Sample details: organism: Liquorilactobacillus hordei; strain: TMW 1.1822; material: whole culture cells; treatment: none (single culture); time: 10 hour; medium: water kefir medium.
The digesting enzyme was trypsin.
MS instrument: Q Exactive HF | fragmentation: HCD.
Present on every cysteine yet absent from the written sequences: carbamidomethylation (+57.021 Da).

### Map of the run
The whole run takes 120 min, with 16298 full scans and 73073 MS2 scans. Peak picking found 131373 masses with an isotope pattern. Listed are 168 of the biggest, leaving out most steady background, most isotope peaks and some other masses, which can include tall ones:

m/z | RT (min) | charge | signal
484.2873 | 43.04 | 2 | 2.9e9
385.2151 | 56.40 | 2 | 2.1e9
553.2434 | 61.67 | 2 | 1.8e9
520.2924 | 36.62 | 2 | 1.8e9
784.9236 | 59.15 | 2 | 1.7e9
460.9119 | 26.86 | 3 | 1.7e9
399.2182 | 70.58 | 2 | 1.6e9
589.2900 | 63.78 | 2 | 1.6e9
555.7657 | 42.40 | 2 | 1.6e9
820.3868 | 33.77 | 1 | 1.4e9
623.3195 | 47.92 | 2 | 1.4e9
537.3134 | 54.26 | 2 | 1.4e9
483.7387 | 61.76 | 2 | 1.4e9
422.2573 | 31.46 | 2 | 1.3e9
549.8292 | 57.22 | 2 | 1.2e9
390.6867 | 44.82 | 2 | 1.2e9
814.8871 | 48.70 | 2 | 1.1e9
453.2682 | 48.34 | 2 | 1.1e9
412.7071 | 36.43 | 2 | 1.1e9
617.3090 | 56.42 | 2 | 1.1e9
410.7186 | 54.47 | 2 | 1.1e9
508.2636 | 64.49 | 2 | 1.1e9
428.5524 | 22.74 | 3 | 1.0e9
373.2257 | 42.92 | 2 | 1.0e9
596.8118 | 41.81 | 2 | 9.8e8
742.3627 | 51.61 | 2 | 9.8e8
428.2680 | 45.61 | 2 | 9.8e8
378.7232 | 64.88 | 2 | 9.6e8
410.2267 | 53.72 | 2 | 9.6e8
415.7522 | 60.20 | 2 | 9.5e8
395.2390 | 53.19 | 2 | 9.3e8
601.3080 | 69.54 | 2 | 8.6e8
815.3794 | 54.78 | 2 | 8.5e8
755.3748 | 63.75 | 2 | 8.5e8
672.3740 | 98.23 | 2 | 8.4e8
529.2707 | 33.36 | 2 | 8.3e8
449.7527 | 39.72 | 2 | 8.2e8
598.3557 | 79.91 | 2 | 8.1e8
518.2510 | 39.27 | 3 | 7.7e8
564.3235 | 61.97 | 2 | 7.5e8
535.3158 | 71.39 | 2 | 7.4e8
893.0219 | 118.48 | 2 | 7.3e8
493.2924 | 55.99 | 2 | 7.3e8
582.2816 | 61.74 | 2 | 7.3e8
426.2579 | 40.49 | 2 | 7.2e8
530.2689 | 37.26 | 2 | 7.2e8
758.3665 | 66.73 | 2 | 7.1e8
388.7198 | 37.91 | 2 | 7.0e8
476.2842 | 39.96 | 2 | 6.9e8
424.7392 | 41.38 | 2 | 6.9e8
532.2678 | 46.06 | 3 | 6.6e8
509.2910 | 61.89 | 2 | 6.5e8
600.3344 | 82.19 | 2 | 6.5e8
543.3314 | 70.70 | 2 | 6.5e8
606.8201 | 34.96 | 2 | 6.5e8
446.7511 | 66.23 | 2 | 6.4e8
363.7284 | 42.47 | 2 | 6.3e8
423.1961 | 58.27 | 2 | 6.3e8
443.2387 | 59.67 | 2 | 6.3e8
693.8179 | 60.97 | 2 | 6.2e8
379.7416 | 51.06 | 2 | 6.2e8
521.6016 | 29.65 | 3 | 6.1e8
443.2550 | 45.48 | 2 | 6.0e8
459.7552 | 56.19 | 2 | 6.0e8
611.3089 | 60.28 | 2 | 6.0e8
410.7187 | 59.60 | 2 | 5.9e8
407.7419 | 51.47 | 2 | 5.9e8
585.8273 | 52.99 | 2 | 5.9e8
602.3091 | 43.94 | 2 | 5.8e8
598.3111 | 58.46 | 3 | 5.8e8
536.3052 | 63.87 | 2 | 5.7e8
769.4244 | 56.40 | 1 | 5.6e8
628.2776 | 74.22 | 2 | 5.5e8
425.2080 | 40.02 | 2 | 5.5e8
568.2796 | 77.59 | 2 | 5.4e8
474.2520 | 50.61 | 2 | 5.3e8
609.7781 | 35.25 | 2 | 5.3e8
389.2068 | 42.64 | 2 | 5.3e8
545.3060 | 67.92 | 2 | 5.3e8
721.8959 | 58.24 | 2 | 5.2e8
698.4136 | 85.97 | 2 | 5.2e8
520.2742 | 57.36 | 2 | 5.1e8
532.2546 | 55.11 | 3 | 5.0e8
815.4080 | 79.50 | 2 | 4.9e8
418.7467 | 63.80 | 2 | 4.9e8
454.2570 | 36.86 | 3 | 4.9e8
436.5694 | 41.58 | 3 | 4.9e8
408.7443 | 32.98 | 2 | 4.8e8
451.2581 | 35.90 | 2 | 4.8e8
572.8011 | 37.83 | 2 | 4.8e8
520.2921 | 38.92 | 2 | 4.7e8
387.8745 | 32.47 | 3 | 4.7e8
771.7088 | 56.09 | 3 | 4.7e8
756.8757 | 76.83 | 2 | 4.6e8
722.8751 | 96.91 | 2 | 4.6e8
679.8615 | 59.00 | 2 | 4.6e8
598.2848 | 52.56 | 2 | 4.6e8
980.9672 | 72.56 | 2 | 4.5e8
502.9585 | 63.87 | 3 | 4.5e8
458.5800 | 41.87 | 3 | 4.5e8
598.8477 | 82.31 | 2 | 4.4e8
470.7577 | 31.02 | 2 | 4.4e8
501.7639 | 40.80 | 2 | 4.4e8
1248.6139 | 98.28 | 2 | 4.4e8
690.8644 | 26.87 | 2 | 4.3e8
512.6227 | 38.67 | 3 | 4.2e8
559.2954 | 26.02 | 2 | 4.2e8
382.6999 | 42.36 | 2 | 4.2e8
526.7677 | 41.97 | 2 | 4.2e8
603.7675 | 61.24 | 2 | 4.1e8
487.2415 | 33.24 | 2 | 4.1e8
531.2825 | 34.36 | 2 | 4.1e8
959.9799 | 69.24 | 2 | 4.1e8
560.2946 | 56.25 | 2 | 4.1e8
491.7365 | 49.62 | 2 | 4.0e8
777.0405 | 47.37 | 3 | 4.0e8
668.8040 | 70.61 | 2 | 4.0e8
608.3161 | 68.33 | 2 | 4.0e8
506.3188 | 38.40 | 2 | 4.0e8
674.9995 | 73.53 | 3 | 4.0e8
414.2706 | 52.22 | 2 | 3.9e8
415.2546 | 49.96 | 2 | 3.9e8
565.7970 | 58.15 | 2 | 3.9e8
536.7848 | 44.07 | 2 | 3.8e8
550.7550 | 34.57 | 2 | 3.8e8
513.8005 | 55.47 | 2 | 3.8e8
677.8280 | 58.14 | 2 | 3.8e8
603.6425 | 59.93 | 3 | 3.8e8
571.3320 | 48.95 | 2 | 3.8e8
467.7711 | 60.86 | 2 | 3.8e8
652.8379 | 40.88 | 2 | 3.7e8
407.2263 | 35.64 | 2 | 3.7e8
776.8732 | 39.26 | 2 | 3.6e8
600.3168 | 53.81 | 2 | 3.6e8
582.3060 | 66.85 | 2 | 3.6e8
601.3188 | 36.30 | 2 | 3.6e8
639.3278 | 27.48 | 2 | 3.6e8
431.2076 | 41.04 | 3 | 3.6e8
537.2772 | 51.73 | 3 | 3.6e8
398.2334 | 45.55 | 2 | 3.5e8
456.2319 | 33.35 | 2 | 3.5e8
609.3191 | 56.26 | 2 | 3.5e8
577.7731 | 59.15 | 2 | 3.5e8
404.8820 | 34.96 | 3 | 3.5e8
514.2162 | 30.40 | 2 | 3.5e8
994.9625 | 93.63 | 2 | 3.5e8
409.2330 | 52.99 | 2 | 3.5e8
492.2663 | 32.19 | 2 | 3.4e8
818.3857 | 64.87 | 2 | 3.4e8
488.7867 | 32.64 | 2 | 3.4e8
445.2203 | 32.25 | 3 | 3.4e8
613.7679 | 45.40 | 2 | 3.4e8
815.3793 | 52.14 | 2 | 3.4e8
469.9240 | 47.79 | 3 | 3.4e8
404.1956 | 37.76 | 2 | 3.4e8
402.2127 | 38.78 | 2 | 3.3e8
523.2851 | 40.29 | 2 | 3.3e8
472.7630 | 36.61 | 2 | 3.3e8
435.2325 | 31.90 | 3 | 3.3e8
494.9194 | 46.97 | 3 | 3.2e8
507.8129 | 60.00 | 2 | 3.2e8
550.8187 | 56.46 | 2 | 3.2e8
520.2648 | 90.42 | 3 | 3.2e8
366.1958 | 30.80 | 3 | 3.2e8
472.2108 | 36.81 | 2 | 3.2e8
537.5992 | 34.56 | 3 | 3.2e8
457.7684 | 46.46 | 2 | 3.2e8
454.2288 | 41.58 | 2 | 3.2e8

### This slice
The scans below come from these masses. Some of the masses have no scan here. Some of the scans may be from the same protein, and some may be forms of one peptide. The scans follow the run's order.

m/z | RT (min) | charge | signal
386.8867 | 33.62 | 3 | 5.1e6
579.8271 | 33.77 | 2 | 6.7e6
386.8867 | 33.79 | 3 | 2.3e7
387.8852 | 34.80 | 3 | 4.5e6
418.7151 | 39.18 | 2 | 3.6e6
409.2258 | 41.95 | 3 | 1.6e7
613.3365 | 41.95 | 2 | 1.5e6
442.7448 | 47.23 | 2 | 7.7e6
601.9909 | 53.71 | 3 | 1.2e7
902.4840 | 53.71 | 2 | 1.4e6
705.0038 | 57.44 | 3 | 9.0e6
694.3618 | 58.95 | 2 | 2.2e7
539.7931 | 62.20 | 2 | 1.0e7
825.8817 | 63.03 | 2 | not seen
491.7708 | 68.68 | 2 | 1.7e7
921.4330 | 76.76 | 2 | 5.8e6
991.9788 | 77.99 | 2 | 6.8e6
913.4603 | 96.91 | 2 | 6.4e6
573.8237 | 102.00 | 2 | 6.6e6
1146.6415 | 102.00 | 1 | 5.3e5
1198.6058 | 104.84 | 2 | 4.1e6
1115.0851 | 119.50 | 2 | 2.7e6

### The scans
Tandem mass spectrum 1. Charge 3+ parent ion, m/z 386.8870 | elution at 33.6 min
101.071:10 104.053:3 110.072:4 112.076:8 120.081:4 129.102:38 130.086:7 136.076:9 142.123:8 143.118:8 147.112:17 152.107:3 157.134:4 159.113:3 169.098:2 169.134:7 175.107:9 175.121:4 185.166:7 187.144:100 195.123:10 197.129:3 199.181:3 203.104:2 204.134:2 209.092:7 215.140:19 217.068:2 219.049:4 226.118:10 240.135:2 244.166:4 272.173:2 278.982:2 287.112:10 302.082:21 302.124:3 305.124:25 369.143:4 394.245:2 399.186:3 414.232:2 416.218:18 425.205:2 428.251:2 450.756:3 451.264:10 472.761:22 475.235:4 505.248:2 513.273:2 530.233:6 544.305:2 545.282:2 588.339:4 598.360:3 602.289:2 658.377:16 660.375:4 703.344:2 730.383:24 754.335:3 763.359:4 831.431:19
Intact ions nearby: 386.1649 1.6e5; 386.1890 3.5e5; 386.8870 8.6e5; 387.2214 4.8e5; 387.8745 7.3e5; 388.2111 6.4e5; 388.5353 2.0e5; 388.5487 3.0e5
Annotation: y1 147.11, y2 204.13, y7 730.38, y8 831.43, y8²⁺ 416.22, y9²⁺ 472.76, b2 215.14, y1-H2O 129.10, y1-NH3 130.09, b2-H2O 197.13, a2 187.14
Rank 1: TILTGDRPTGK (confidence 0.99)

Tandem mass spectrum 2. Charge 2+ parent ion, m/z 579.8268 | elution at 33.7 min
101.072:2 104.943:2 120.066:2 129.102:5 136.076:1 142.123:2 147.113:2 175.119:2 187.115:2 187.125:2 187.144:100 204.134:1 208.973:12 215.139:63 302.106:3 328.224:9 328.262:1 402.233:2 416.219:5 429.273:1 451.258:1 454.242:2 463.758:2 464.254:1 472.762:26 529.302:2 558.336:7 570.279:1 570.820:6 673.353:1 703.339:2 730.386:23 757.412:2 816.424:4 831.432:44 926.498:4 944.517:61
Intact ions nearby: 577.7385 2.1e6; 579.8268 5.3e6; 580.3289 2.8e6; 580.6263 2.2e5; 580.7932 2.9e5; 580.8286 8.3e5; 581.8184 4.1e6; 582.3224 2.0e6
Same neutral mass as scan 1, in a different charge state and at about the same time. Shared peaks include that scan's b2, y1, y2, y7, y8, y8²⁺ and y9²⁺.
Annotation: y1 147.11, y2 204.13, y4 402.23, y5 558.34, y7 730.39, y8 831.43, y8²⁺ 416.22, y9 944.52, y9²⁺ 472.76, y10²⁺ 529.30, b2 215.14, b3 328.22, b4 429.27, b7 757.41, y1-H2O 129.10, y9-H2O 926.50, y9-H2O²⁺ 463.76, y9-NH3²⁺ 464.25, a2 187.14, parent-H2O²⁺ 570.82
Rank 1: TILTGDRPTGK (confidence 0.99)

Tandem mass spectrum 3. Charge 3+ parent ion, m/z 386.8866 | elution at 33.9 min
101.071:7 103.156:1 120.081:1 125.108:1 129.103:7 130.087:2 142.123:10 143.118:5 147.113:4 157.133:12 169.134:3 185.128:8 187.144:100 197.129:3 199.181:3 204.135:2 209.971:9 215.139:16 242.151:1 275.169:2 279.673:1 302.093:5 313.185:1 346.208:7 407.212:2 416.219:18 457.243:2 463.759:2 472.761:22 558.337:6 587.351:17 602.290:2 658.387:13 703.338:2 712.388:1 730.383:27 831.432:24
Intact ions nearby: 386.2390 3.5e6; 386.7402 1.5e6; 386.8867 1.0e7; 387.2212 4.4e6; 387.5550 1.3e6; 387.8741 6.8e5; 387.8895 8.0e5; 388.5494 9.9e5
The same neutral mass as scan 2, in a different charge state and at about the same time. The peaks in common include scan 2's b2, y1, y2, y5, y7, y8, y8²⁺ and y9²⁺.
Annotation: y1 147.11, y2 204.14, y5 558.34, y5²⁺ 279.67, y7 730.38, y8 831.43, y8²⁺ 416.22, y9²⁺ 472.76, b2 215.14, y1-H2O 129.10, y1-NH3 130.09, y8-H2O²⁺ 407.21, y9-H2O²⁺ 463.76, b2-H2O 197.13, a2 187.14
Rank 1: TILTGDRPTGK (confidence 0.99)

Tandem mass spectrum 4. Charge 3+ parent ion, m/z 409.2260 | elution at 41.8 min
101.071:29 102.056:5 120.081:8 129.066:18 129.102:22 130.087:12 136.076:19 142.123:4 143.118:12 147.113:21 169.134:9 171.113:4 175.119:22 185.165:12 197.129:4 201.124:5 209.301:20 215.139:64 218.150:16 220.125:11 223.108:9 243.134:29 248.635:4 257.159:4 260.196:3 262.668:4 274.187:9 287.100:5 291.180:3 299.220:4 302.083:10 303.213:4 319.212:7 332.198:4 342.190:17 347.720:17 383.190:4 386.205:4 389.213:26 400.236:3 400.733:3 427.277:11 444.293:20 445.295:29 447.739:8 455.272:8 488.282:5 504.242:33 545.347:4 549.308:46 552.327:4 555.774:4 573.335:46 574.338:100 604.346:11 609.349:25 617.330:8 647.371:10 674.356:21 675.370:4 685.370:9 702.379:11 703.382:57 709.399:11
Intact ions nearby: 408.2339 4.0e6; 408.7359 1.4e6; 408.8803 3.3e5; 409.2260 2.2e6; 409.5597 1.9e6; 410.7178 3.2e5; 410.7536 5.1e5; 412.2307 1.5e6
Annotation: y1 147.11, y2 218.15, y3 332.20, y4 389.21, y5 504.24, y6 617.33, y7 674.36, y8²⁺ 386.21, y11²⁺ 549.31, b2 129.07, b4 342.19, b5 455.27, b6 552.33, b7 609.35, b10²⁺ 447.74, y1-H2O 129.10, y1-NH3 130.09, y2-NH3 201.12, a2 101.07, a5 427.28, internal DGN 287.10, internal PGLD 383.19
Rank 1: GAGRLPGLDGNAK (confidence 0.99)

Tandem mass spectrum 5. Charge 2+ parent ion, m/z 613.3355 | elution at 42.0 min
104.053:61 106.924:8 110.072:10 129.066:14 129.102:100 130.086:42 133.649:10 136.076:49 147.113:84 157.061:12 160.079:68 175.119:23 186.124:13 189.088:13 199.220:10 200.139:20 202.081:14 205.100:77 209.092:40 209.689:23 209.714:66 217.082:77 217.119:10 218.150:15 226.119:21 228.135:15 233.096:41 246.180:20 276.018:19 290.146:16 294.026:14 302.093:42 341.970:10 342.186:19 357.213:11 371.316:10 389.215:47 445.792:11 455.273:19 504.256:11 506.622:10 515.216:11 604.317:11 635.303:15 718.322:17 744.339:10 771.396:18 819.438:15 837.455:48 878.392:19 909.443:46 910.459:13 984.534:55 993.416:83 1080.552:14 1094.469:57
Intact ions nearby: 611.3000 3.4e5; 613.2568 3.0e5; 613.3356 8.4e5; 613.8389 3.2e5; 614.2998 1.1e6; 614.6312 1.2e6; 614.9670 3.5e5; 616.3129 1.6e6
Same neutral mass as scan 4, at another charge and at about the same time. Shared peaks include scan 4's b2, b4, b5, y1, y2 and y4.
Annotation: y1 147.11, y2 218.15, y4 389.22, y8 771.40, b2 129.07, b4 342.19, b5 455.27, b9 837.46, y1-H2O 129.10, y1-NH3 130.09, y2-H2O 200.14, b9-H2O 819.44
Rank 1: GAGRLPGLDGNAK (confidence 0.99)

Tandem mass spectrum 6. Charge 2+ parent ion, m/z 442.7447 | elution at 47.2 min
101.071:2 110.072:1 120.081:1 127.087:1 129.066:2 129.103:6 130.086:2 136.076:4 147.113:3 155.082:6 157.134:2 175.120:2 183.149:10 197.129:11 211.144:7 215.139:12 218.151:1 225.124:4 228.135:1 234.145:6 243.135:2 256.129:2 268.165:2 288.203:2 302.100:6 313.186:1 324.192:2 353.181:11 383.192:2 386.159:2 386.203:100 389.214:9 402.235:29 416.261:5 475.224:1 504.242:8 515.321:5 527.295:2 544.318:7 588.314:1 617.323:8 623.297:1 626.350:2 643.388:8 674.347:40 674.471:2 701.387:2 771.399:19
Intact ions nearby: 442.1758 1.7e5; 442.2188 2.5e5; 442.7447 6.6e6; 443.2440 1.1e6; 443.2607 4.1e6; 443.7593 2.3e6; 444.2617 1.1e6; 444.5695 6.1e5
Relative to scan 4, the neutral mass is about 341.18 Da lighter. The peaks in common include that scan's y1, y2, y4, y5, y6, y7 and y8²⁺. Shifted by that mass: that scan's b6 to 211.14 (b2 here), b7 to 268.17 (b3 here).
Annotation: y1 147.11, y2 218.15, y4 389.21, y5 504.24, y6 617.32, y7 674.35, y8 771.40, y8²⁺ 386.20, b2 211.14, b3 268.17, y1-H2O 129.10, y1-NH3 130.09, a2 183.15, internal PG-CO 127.09, internal PG 155.08, internal PGLD 383.19
Rank 1: LPGLDGNAK (confidence 0.99)

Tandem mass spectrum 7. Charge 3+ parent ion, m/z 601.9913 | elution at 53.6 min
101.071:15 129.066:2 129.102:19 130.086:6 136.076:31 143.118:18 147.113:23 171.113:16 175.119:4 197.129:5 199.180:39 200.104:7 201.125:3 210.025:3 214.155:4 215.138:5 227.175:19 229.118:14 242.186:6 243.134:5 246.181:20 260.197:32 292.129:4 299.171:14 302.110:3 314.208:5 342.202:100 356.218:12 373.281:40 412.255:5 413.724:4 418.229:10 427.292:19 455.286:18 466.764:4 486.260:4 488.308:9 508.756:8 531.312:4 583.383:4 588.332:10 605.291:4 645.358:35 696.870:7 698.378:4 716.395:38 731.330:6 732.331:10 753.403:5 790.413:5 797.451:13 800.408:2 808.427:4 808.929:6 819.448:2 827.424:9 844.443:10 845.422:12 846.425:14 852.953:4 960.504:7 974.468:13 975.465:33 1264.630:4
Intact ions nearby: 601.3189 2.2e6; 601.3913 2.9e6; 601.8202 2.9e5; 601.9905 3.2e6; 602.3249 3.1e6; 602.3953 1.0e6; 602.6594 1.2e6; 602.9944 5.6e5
Annotation: y1 147.11, y2 246.18, y4 418.23, y5 531.31, y6 588.33, y7 645.36, y8 716.40, y9 844.44, y12 1264.63, y14²⁺ 753.40, y16²⁺ 852.95, b2 171.11, b3 299.17, b4 412.26, b7 797.45, b8 960.50, y1-H2O 129.10, y1-NH3 130.09, y8-H2O 698.38, y9-NH3 827.42, y9-H2O²⁺ 413.72, y15-H2O²⁺ 808.43, y15-NH3²⁺ 808.93, a2 143.12, Imm-Q 101.07, Imm-Y 136.08
Rank 1: VAQLKQEYQAGGLGDVK (confidence 0.99)

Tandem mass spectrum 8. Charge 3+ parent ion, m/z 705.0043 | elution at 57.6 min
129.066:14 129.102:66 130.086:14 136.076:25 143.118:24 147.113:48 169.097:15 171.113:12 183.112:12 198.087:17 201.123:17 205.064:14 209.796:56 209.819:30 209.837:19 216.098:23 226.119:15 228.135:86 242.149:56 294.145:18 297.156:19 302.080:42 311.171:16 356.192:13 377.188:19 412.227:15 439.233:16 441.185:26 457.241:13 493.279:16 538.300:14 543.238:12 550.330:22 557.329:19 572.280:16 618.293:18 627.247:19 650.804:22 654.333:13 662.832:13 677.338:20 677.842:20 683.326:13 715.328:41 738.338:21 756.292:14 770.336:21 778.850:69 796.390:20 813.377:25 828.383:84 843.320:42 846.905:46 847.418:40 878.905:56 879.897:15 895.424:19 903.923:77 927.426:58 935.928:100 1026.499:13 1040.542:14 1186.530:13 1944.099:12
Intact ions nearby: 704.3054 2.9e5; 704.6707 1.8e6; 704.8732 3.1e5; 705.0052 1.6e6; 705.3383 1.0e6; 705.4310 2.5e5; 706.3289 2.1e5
Annotation: no assignments
Rank 1: no reliable match

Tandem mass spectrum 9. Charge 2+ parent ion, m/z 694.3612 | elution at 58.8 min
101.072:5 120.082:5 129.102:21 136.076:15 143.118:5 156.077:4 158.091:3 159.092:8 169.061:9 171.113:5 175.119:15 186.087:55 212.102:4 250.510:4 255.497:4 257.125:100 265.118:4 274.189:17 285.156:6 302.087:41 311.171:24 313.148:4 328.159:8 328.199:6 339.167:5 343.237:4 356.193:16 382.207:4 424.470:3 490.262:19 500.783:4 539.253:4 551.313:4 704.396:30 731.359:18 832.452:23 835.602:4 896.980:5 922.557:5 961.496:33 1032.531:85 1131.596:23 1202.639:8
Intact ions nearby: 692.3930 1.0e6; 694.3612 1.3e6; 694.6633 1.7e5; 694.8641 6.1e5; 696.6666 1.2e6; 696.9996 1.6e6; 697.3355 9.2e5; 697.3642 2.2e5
Annotation: y1 175.12, y2 274.19, y4 490.26, y6 704.40, y7 832.45, y8 961.50, y9 1032.53, y10 1131.60, y11 1202.64, b2 186.09, b3 257.13, b4 356.19, b2-NH3 169.06, b4-NH3 339.17, a2 158.09, a4 328.20, internal AV-CO 143.12, internal AV 171.11, internal NAV 285.16, Imm-Q 101.07
Rank 1: ANAVAEQTLSEVR (confidence 0.99)

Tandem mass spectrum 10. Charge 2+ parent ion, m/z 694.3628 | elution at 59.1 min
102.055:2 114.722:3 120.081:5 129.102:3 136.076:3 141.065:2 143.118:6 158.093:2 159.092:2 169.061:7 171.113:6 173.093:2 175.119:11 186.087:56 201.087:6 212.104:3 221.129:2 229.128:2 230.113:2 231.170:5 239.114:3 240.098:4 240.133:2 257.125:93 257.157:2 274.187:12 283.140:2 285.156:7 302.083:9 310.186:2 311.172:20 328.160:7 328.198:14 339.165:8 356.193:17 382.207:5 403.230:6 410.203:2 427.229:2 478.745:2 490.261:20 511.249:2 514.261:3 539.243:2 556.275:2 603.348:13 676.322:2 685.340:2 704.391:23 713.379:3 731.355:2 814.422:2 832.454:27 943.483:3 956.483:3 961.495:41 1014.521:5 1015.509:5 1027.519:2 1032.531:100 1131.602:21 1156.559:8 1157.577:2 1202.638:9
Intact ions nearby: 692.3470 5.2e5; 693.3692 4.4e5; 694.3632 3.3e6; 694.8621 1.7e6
Same precursor as scan 9 and at about the same time. The peaks in common include that scan's y2, y4, y6, y7, y8, y9, y10 and y11.
Annotation: y1 175.12, y2 274.19, y3 403.23, y4 490.26, y5 603.35, y6 704.39, y7 832.45, y8 961.50, y9 1032.53, y10 1131.60, y11 1202.64, b2 186.09, b3 257.13, b4 356.19, b5 427.23, b6 556.28, y8-H2O 943.48, y9-H2O 1014.52, y9-NH3 1015.51, b2-NH3 169.06, b3-H2O 239.11, b3-NH3 240.10, b4-NH3 339.17, b5-NH3 410.20, b6-NH3 539.24, a2 158.09, a3 229.13, a4 328.20, internal AV-CO 143.12, internal AV 171.11, internal AE-CO 173.09, internal AE 201.09, internal QT-H2O 212.10, internal QT 230.11, internal NAV 285.16, Imm-E 102.06
Rank 1: ANAVAEQTLSEVR (confidence 0.99)

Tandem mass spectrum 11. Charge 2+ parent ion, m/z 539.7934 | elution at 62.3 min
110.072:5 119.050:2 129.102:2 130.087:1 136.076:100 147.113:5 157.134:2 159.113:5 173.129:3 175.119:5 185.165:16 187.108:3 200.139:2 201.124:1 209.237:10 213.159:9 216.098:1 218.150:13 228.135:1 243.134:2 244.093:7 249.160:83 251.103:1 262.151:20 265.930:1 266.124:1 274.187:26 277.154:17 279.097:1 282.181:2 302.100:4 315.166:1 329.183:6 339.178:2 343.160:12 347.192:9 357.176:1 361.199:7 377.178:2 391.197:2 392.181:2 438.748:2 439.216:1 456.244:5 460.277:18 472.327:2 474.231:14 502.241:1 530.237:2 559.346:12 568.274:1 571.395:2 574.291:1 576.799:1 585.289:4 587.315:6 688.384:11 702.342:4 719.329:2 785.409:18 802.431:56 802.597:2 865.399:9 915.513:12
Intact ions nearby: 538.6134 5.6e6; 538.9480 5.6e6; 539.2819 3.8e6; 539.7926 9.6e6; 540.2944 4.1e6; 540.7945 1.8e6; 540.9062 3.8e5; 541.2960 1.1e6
Annotation: y1 147.11, y2 218.15, y3 347.19, y4 460.28, y5 559.35, y6 688.38, y7 802.43, y8 915.51, b2 277.15, b3 391.20, y1-H2O 129.10, y1-NH3 130.09, y2-H2O 200.14, y2-NH3 201.12, y3-H2O 329.18, y7-NH3 785.41, a2 249.16, internal VL-CO 185.17, internal VL 213.16, internal NE-CO 216.10, internal LN 228.14, internal LE 243.13, internal NE 244.09, internal NEV 343.16, internal LNE 357.18, internal LNEV 456.24, Imm-Y 136.08
Rank 1: YLNEVLEAK (confidence 0.99)

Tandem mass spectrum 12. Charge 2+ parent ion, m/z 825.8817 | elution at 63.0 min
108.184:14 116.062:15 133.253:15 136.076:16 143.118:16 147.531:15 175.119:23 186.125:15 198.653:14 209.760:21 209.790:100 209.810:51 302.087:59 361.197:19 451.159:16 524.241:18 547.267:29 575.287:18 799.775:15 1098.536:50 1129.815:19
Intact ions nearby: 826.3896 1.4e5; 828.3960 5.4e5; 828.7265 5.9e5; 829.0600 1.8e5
Annotation: no assignments
Rank 1: none found

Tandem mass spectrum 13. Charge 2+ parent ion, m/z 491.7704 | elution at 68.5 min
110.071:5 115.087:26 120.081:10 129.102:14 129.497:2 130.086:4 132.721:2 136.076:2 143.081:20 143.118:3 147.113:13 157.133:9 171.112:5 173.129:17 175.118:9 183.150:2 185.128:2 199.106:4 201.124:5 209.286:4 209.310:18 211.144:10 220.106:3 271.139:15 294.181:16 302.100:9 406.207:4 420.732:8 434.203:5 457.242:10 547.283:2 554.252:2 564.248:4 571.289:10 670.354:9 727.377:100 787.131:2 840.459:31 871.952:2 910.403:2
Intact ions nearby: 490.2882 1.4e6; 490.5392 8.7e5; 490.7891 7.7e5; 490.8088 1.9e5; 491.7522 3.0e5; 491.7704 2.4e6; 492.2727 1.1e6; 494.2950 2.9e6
Annotation: y1 147.11, y2 294.18, y3 457.24, y4 571.29, y5 670.35, y6 727.38, y7 840.46, y7²⁺ 420.73, b2 143.08, y1-H2O 129.10, y1-NH3 130.09, a2 115.09, internal IG-CO 143.12, internal AI-CO 157.13, internal IG 171.11, internal AI 185.13, internal GVN 271.14, internal GVNY 434.20, Imm-F 120.08, Imm-Y 136.08
Rank 1: AAIGVNYFK (confidence 0.99)

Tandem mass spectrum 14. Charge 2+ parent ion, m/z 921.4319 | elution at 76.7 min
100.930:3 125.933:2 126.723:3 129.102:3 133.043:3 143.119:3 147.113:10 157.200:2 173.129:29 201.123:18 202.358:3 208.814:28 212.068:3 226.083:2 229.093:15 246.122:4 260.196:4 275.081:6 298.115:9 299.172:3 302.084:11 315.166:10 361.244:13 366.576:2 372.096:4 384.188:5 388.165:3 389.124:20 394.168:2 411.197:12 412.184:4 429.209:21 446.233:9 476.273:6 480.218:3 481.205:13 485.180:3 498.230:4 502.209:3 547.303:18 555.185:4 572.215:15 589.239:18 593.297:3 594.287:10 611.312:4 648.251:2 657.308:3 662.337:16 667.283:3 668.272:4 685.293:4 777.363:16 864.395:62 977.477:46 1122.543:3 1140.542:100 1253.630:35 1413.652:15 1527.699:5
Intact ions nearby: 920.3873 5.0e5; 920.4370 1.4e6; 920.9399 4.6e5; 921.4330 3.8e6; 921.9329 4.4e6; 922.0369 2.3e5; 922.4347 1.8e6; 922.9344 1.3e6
Annotation: y1 147.11, y2 260.20, y3 361.24, y4 476.27, y5 547.30, y6 662.34, y7 777.36, y8 864.40, y9 977.48, y10 1140.54, y11 1253.63, y12 1413.65, y13 1527.70, b2 201.12, b3 315.17, b4 429.21, b5 589.24, y1-H2O 129.10, b4-H2O 411.20, b4-NH3 412.18, b5-NH3 572.22, b6-NH3 685.29, a2 173.13, internal NN 229.09, internal NC 275.08, internal NCI 388.17, internal NNC 389.12, internal LNNC 502.21, Imm-C(cam) 133.04
Rank 1: SLNNCIYLSDDADTLK (confidence 0.99)

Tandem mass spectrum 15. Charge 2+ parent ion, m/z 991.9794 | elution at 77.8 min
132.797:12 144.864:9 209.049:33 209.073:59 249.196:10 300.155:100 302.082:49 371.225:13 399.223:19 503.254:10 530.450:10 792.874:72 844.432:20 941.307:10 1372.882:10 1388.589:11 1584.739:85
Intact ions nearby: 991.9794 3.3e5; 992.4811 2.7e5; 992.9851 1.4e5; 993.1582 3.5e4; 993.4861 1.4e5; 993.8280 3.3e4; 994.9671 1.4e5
Annotation: y4 503.25, y7 844.43, y12 1388.59, y14 1584.74, y14²⁺ 792.87, b3 300.16, b4 399.22
Rank 1: ADLVPVGDDQEPMIEQAR (confidence 0.90)

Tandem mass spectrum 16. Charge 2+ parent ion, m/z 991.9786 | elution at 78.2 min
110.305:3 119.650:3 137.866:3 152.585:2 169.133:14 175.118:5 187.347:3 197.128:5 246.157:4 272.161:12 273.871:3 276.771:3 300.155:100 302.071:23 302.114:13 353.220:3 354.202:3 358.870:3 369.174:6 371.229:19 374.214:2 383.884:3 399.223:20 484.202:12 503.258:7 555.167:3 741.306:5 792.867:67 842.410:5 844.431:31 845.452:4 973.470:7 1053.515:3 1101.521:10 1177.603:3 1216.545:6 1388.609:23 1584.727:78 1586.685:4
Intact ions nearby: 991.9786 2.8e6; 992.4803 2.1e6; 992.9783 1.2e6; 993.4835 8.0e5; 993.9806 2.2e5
Same precursor as scan 15 and at about the same time. The peaks in common include scan 15's b3, b4, y4, y7, y12, y14 and y14²⁺.
Annotation: y1 175.12, y2 246.16, y3 374.21, y4 503.26, y7 844.43, y8 973.47, y9 1101.52, y10 1216.55, y12 1388.61, y14 1584.73, y14²⁺ 792.87, y15²⁺ 842.41, b3 300.16, b4 399.22, a3 272.16, a4 371.23, internal VP-CO 169.13, internal VP 197.13, internal VPVG 353.22, internal PVGD 369.17, internal PVGDD 484.20
Rank 1: ADLVPVGDDQEPMIEQAR (confidence 0.99)

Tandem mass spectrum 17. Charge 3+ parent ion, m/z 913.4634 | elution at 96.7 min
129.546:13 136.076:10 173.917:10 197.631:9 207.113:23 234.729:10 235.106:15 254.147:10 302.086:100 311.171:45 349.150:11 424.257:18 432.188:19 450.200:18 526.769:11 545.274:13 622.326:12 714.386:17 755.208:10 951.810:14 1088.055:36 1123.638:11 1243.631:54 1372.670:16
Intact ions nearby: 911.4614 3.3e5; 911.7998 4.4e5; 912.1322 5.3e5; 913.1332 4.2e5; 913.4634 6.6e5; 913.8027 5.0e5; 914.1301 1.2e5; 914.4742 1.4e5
Annotation: y7 714.39, y12 1243.63, y12²⁺ 622.33, y13 1372.67, y20²⁺ 1088.06, b2 235.11, b3 349.15, b4 450.20, b4-H2O 432.19, b5-H2O 545.27, a2 207.11, Imm-Y 136.08
Rank 1: SFNTIYGQEILVEPEGVFPEKGAGR picked at isotope +1 (confidence 0.90)

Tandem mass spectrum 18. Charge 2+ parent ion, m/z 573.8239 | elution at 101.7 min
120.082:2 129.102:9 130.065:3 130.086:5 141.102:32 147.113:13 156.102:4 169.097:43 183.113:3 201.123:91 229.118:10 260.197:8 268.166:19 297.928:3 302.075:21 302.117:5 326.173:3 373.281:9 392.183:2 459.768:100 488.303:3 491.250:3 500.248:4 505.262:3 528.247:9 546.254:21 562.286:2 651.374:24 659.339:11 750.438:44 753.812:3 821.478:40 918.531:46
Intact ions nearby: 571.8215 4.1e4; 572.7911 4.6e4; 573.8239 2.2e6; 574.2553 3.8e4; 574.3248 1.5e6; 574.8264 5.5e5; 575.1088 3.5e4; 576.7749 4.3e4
Annotation: y1 147.11, y2 260.20, y3 373.28, y4 488.30, y5 651.37, y6 750.44, y7 821.48, y8 918.53, y8²⁺ 459.77, b2 229.12, b3 326.17, b6 659.34, y1-H2O 129.10, y1-NH3 130.09, a2 201.12, internal PA-CO 141.10, internal PA 169.10, internal PAV 268.17, internal YDI 392.18, internal VYDI 491.25, internal YDIL 505.26, internal PAVYD 546.25
Rank 1: DIPAVYDILK (confidence 0.99)

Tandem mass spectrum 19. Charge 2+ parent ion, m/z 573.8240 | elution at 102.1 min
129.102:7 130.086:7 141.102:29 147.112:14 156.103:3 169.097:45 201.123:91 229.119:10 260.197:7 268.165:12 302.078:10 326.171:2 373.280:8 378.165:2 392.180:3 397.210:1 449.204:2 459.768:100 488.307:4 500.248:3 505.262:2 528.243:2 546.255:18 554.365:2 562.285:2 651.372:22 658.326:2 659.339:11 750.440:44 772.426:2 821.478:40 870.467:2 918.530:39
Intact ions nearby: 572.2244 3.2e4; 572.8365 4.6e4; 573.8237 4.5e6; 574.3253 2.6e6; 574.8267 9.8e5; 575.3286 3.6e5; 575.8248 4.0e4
The same precursor as scan 18 and at about the same time. Shared peaks include scan 18's y2, y3, y4, y5, y6, y7, y8 and y8²⁺.
Annotation: y1 147.11, y2 260.20, y3 373.28, y4 488.31, y5 651.37, y6 750.44, y7 821.48, y8 918.53, y8²⁺ 459.77, b2 229.12, b3 326.17, b4 397.21, b6 659.34, y1-H2O 129.10, y1-NH3 130.09, a2 201.12, internal PA-CO 141.10, internal PA 169.10, internal PAV 268.17, internal VYD 378.17, internal YDI 392.18, internal AVYD 449.20, internal PAVYD 546.26
Rank 1: DIPAVYDILK (confidence 0.99)

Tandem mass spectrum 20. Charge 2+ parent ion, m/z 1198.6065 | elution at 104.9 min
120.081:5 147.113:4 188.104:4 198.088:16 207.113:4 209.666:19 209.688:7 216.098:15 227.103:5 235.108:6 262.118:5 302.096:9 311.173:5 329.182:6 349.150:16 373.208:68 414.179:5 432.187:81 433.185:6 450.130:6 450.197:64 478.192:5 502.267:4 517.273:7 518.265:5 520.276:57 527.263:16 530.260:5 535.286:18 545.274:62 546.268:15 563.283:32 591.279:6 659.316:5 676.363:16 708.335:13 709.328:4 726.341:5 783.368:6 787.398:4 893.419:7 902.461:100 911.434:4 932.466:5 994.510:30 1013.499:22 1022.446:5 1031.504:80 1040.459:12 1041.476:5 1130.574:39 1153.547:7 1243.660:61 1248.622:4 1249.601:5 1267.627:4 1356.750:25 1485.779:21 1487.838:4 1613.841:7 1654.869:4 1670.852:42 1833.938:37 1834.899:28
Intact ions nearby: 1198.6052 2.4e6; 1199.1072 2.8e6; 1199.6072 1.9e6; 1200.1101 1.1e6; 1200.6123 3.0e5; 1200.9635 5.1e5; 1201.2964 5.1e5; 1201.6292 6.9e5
Annotation: y1 147.11, y3 373.21, y4 520.28, y6 676.36, y8 902.46, y9 1031.50, y10 1130.57, y11 1243.66, y12 1356.75, y13 1485.78, y14 1613.84, y15 1670.85, y16 1833.94, b2 235.11, b3 349.15, b4 450.20, b5 563.28, b6 726.34, b7 783.37, b8 911.43, b9 1040.46, b10 1153.55, y4-H2O 502.27, y7-H2O 787.40, y9-H2O 1013.50, b4-H2O 432.19, b5-H2O 545.27, b6-H2O 708.34, b6-NH3 709.33, b8-H2O 893.42, b9-H2O 1022.45, b11-H2O 1248.62, b11-NH3 1249.60, a2 207.11, a5 535.29, internal NT-CO 188.10, internal NT-H2O 198.09, internal NT 216.10, internal EP 227.10, internal FN 262.12, internal NTI-H2O 311.17, internal NTI 329.18, internal YGQE 478.19, internal PEGVF 530.26, Imm-F 120.08
Rank 1: SFNTIYGQEILVEPEGVFPEK (confidence 0.99)

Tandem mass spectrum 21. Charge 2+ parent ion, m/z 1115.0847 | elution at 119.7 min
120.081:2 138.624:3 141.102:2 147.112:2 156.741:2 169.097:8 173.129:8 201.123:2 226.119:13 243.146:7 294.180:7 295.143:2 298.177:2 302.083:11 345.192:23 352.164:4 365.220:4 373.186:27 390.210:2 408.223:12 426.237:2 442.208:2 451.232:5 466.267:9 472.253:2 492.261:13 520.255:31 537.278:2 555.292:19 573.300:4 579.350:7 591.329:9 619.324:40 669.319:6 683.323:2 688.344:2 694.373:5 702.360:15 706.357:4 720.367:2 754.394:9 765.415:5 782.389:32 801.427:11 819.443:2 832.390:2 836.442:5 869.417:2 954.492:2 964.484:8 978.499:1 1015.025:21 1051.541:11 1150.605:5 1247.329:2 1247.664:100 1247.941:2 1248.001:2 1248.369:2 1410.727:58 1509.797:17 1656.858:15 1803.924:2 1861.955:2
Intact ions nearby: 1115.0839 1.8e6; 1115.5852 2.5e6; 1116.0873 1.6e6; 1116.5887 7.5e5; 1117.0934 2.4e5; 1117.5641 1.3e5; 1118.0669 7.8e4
Annotation: y1 147.11, y2 294.18, y3 365.22, y4 466.27, y5 579.35, y6 694.37, y7 765.42, y8 836.44, y10 1051.54, y11 1150.61, y12 1247.66, y13 1410.73, y14 1509.80, y15 1656.86, y16 1803.92, y19²⁺ 1015.03, b2 201.12, b3 298.18, b5 426.24, b6 573.30, b7 720.37, b8 819.44, b5-H2O 408.22, b6-H2O 555.29, b7-H2O 702.36, b8-H2O 801.43, b9-H2O 964.48, a2 173.13, internal PA-CO 141.10, internal PA 169.10, internal PAG 226.12, internal FF 295.14, internal GFF 352.16, internal PAGF 373.19, internal GFFV 451.23, internal PAGFF 520.26, internal PAGFFV 619.32, Imm-F 120.08
Rank 1: SIPAGFFVYPVSQAADITAFK (confidence 0.99)

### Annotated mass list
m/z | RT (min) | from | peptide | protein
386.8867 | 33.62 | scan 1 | TILTGDRPTGK | trpS
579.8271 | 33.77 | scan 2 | TILTGDRPTGK | trpS
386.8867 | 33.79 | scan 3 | TILTGDRPTGK | trpS
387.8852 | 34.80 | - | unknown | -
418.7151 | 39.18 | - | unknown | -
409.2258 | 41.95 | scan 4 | GAGRLPGLDGNAK | trpS
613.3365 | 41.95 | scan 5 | GAGRLPGLDGNAK | trpS
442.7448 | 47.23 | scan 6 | LPGLDGNAK | trpS
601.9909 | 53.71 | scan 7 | VAQLKQEYQAGGLGDVK | trpS
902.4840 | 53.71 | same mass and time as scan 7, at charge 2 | VAQLKQEYQAGGLGDVK | trpS
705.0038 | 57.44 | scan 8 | unknown | -
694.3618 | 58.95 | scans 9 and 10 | ANAVAEQTLSEVR | trpS
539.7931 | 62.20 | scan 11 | YLNEVLEAK | trpS
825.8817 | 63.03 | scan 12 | unknown | -
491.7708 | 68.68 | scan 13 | AAIGVNYFK | trpS
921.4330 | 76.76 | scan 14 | SLNNCIYLSDDADTLK | trpS
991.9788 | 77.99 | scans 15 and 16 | ADLVPVGDDQEPMIEQAR | trpS
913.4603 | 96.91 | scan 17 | SFNTIYGQEILVEPEGVFPEKGAGR picked at isotope +1 | trpS
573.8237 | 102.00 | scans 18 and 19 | DIPAVYDILK | trpS
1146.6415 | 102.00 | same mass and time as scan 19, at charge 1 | DIPAVYDILK | trpS
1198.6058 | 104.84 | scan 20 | SFNTIYGQEILVEPEGVFPEK | trpS
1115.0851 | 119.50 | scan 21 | SIPAGFFVYPVSQAADITAFK | trpS

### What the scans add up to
- Scans 1, 2, 3, 4, 5, 6, 7, 9, 10, 11, 13, 14, 15, 16, 17, 18, 19, 20 and 21: 13 peptides of Tryptophan--tRNA ligase (trpS, A0A3S6QNF2, Liquorilactobacillus hordei). These scans cover residues 4-14, 124-162, 167-200, 204-219, 259-275, 279-287, 301-310 and 316-337 of its 337 residues.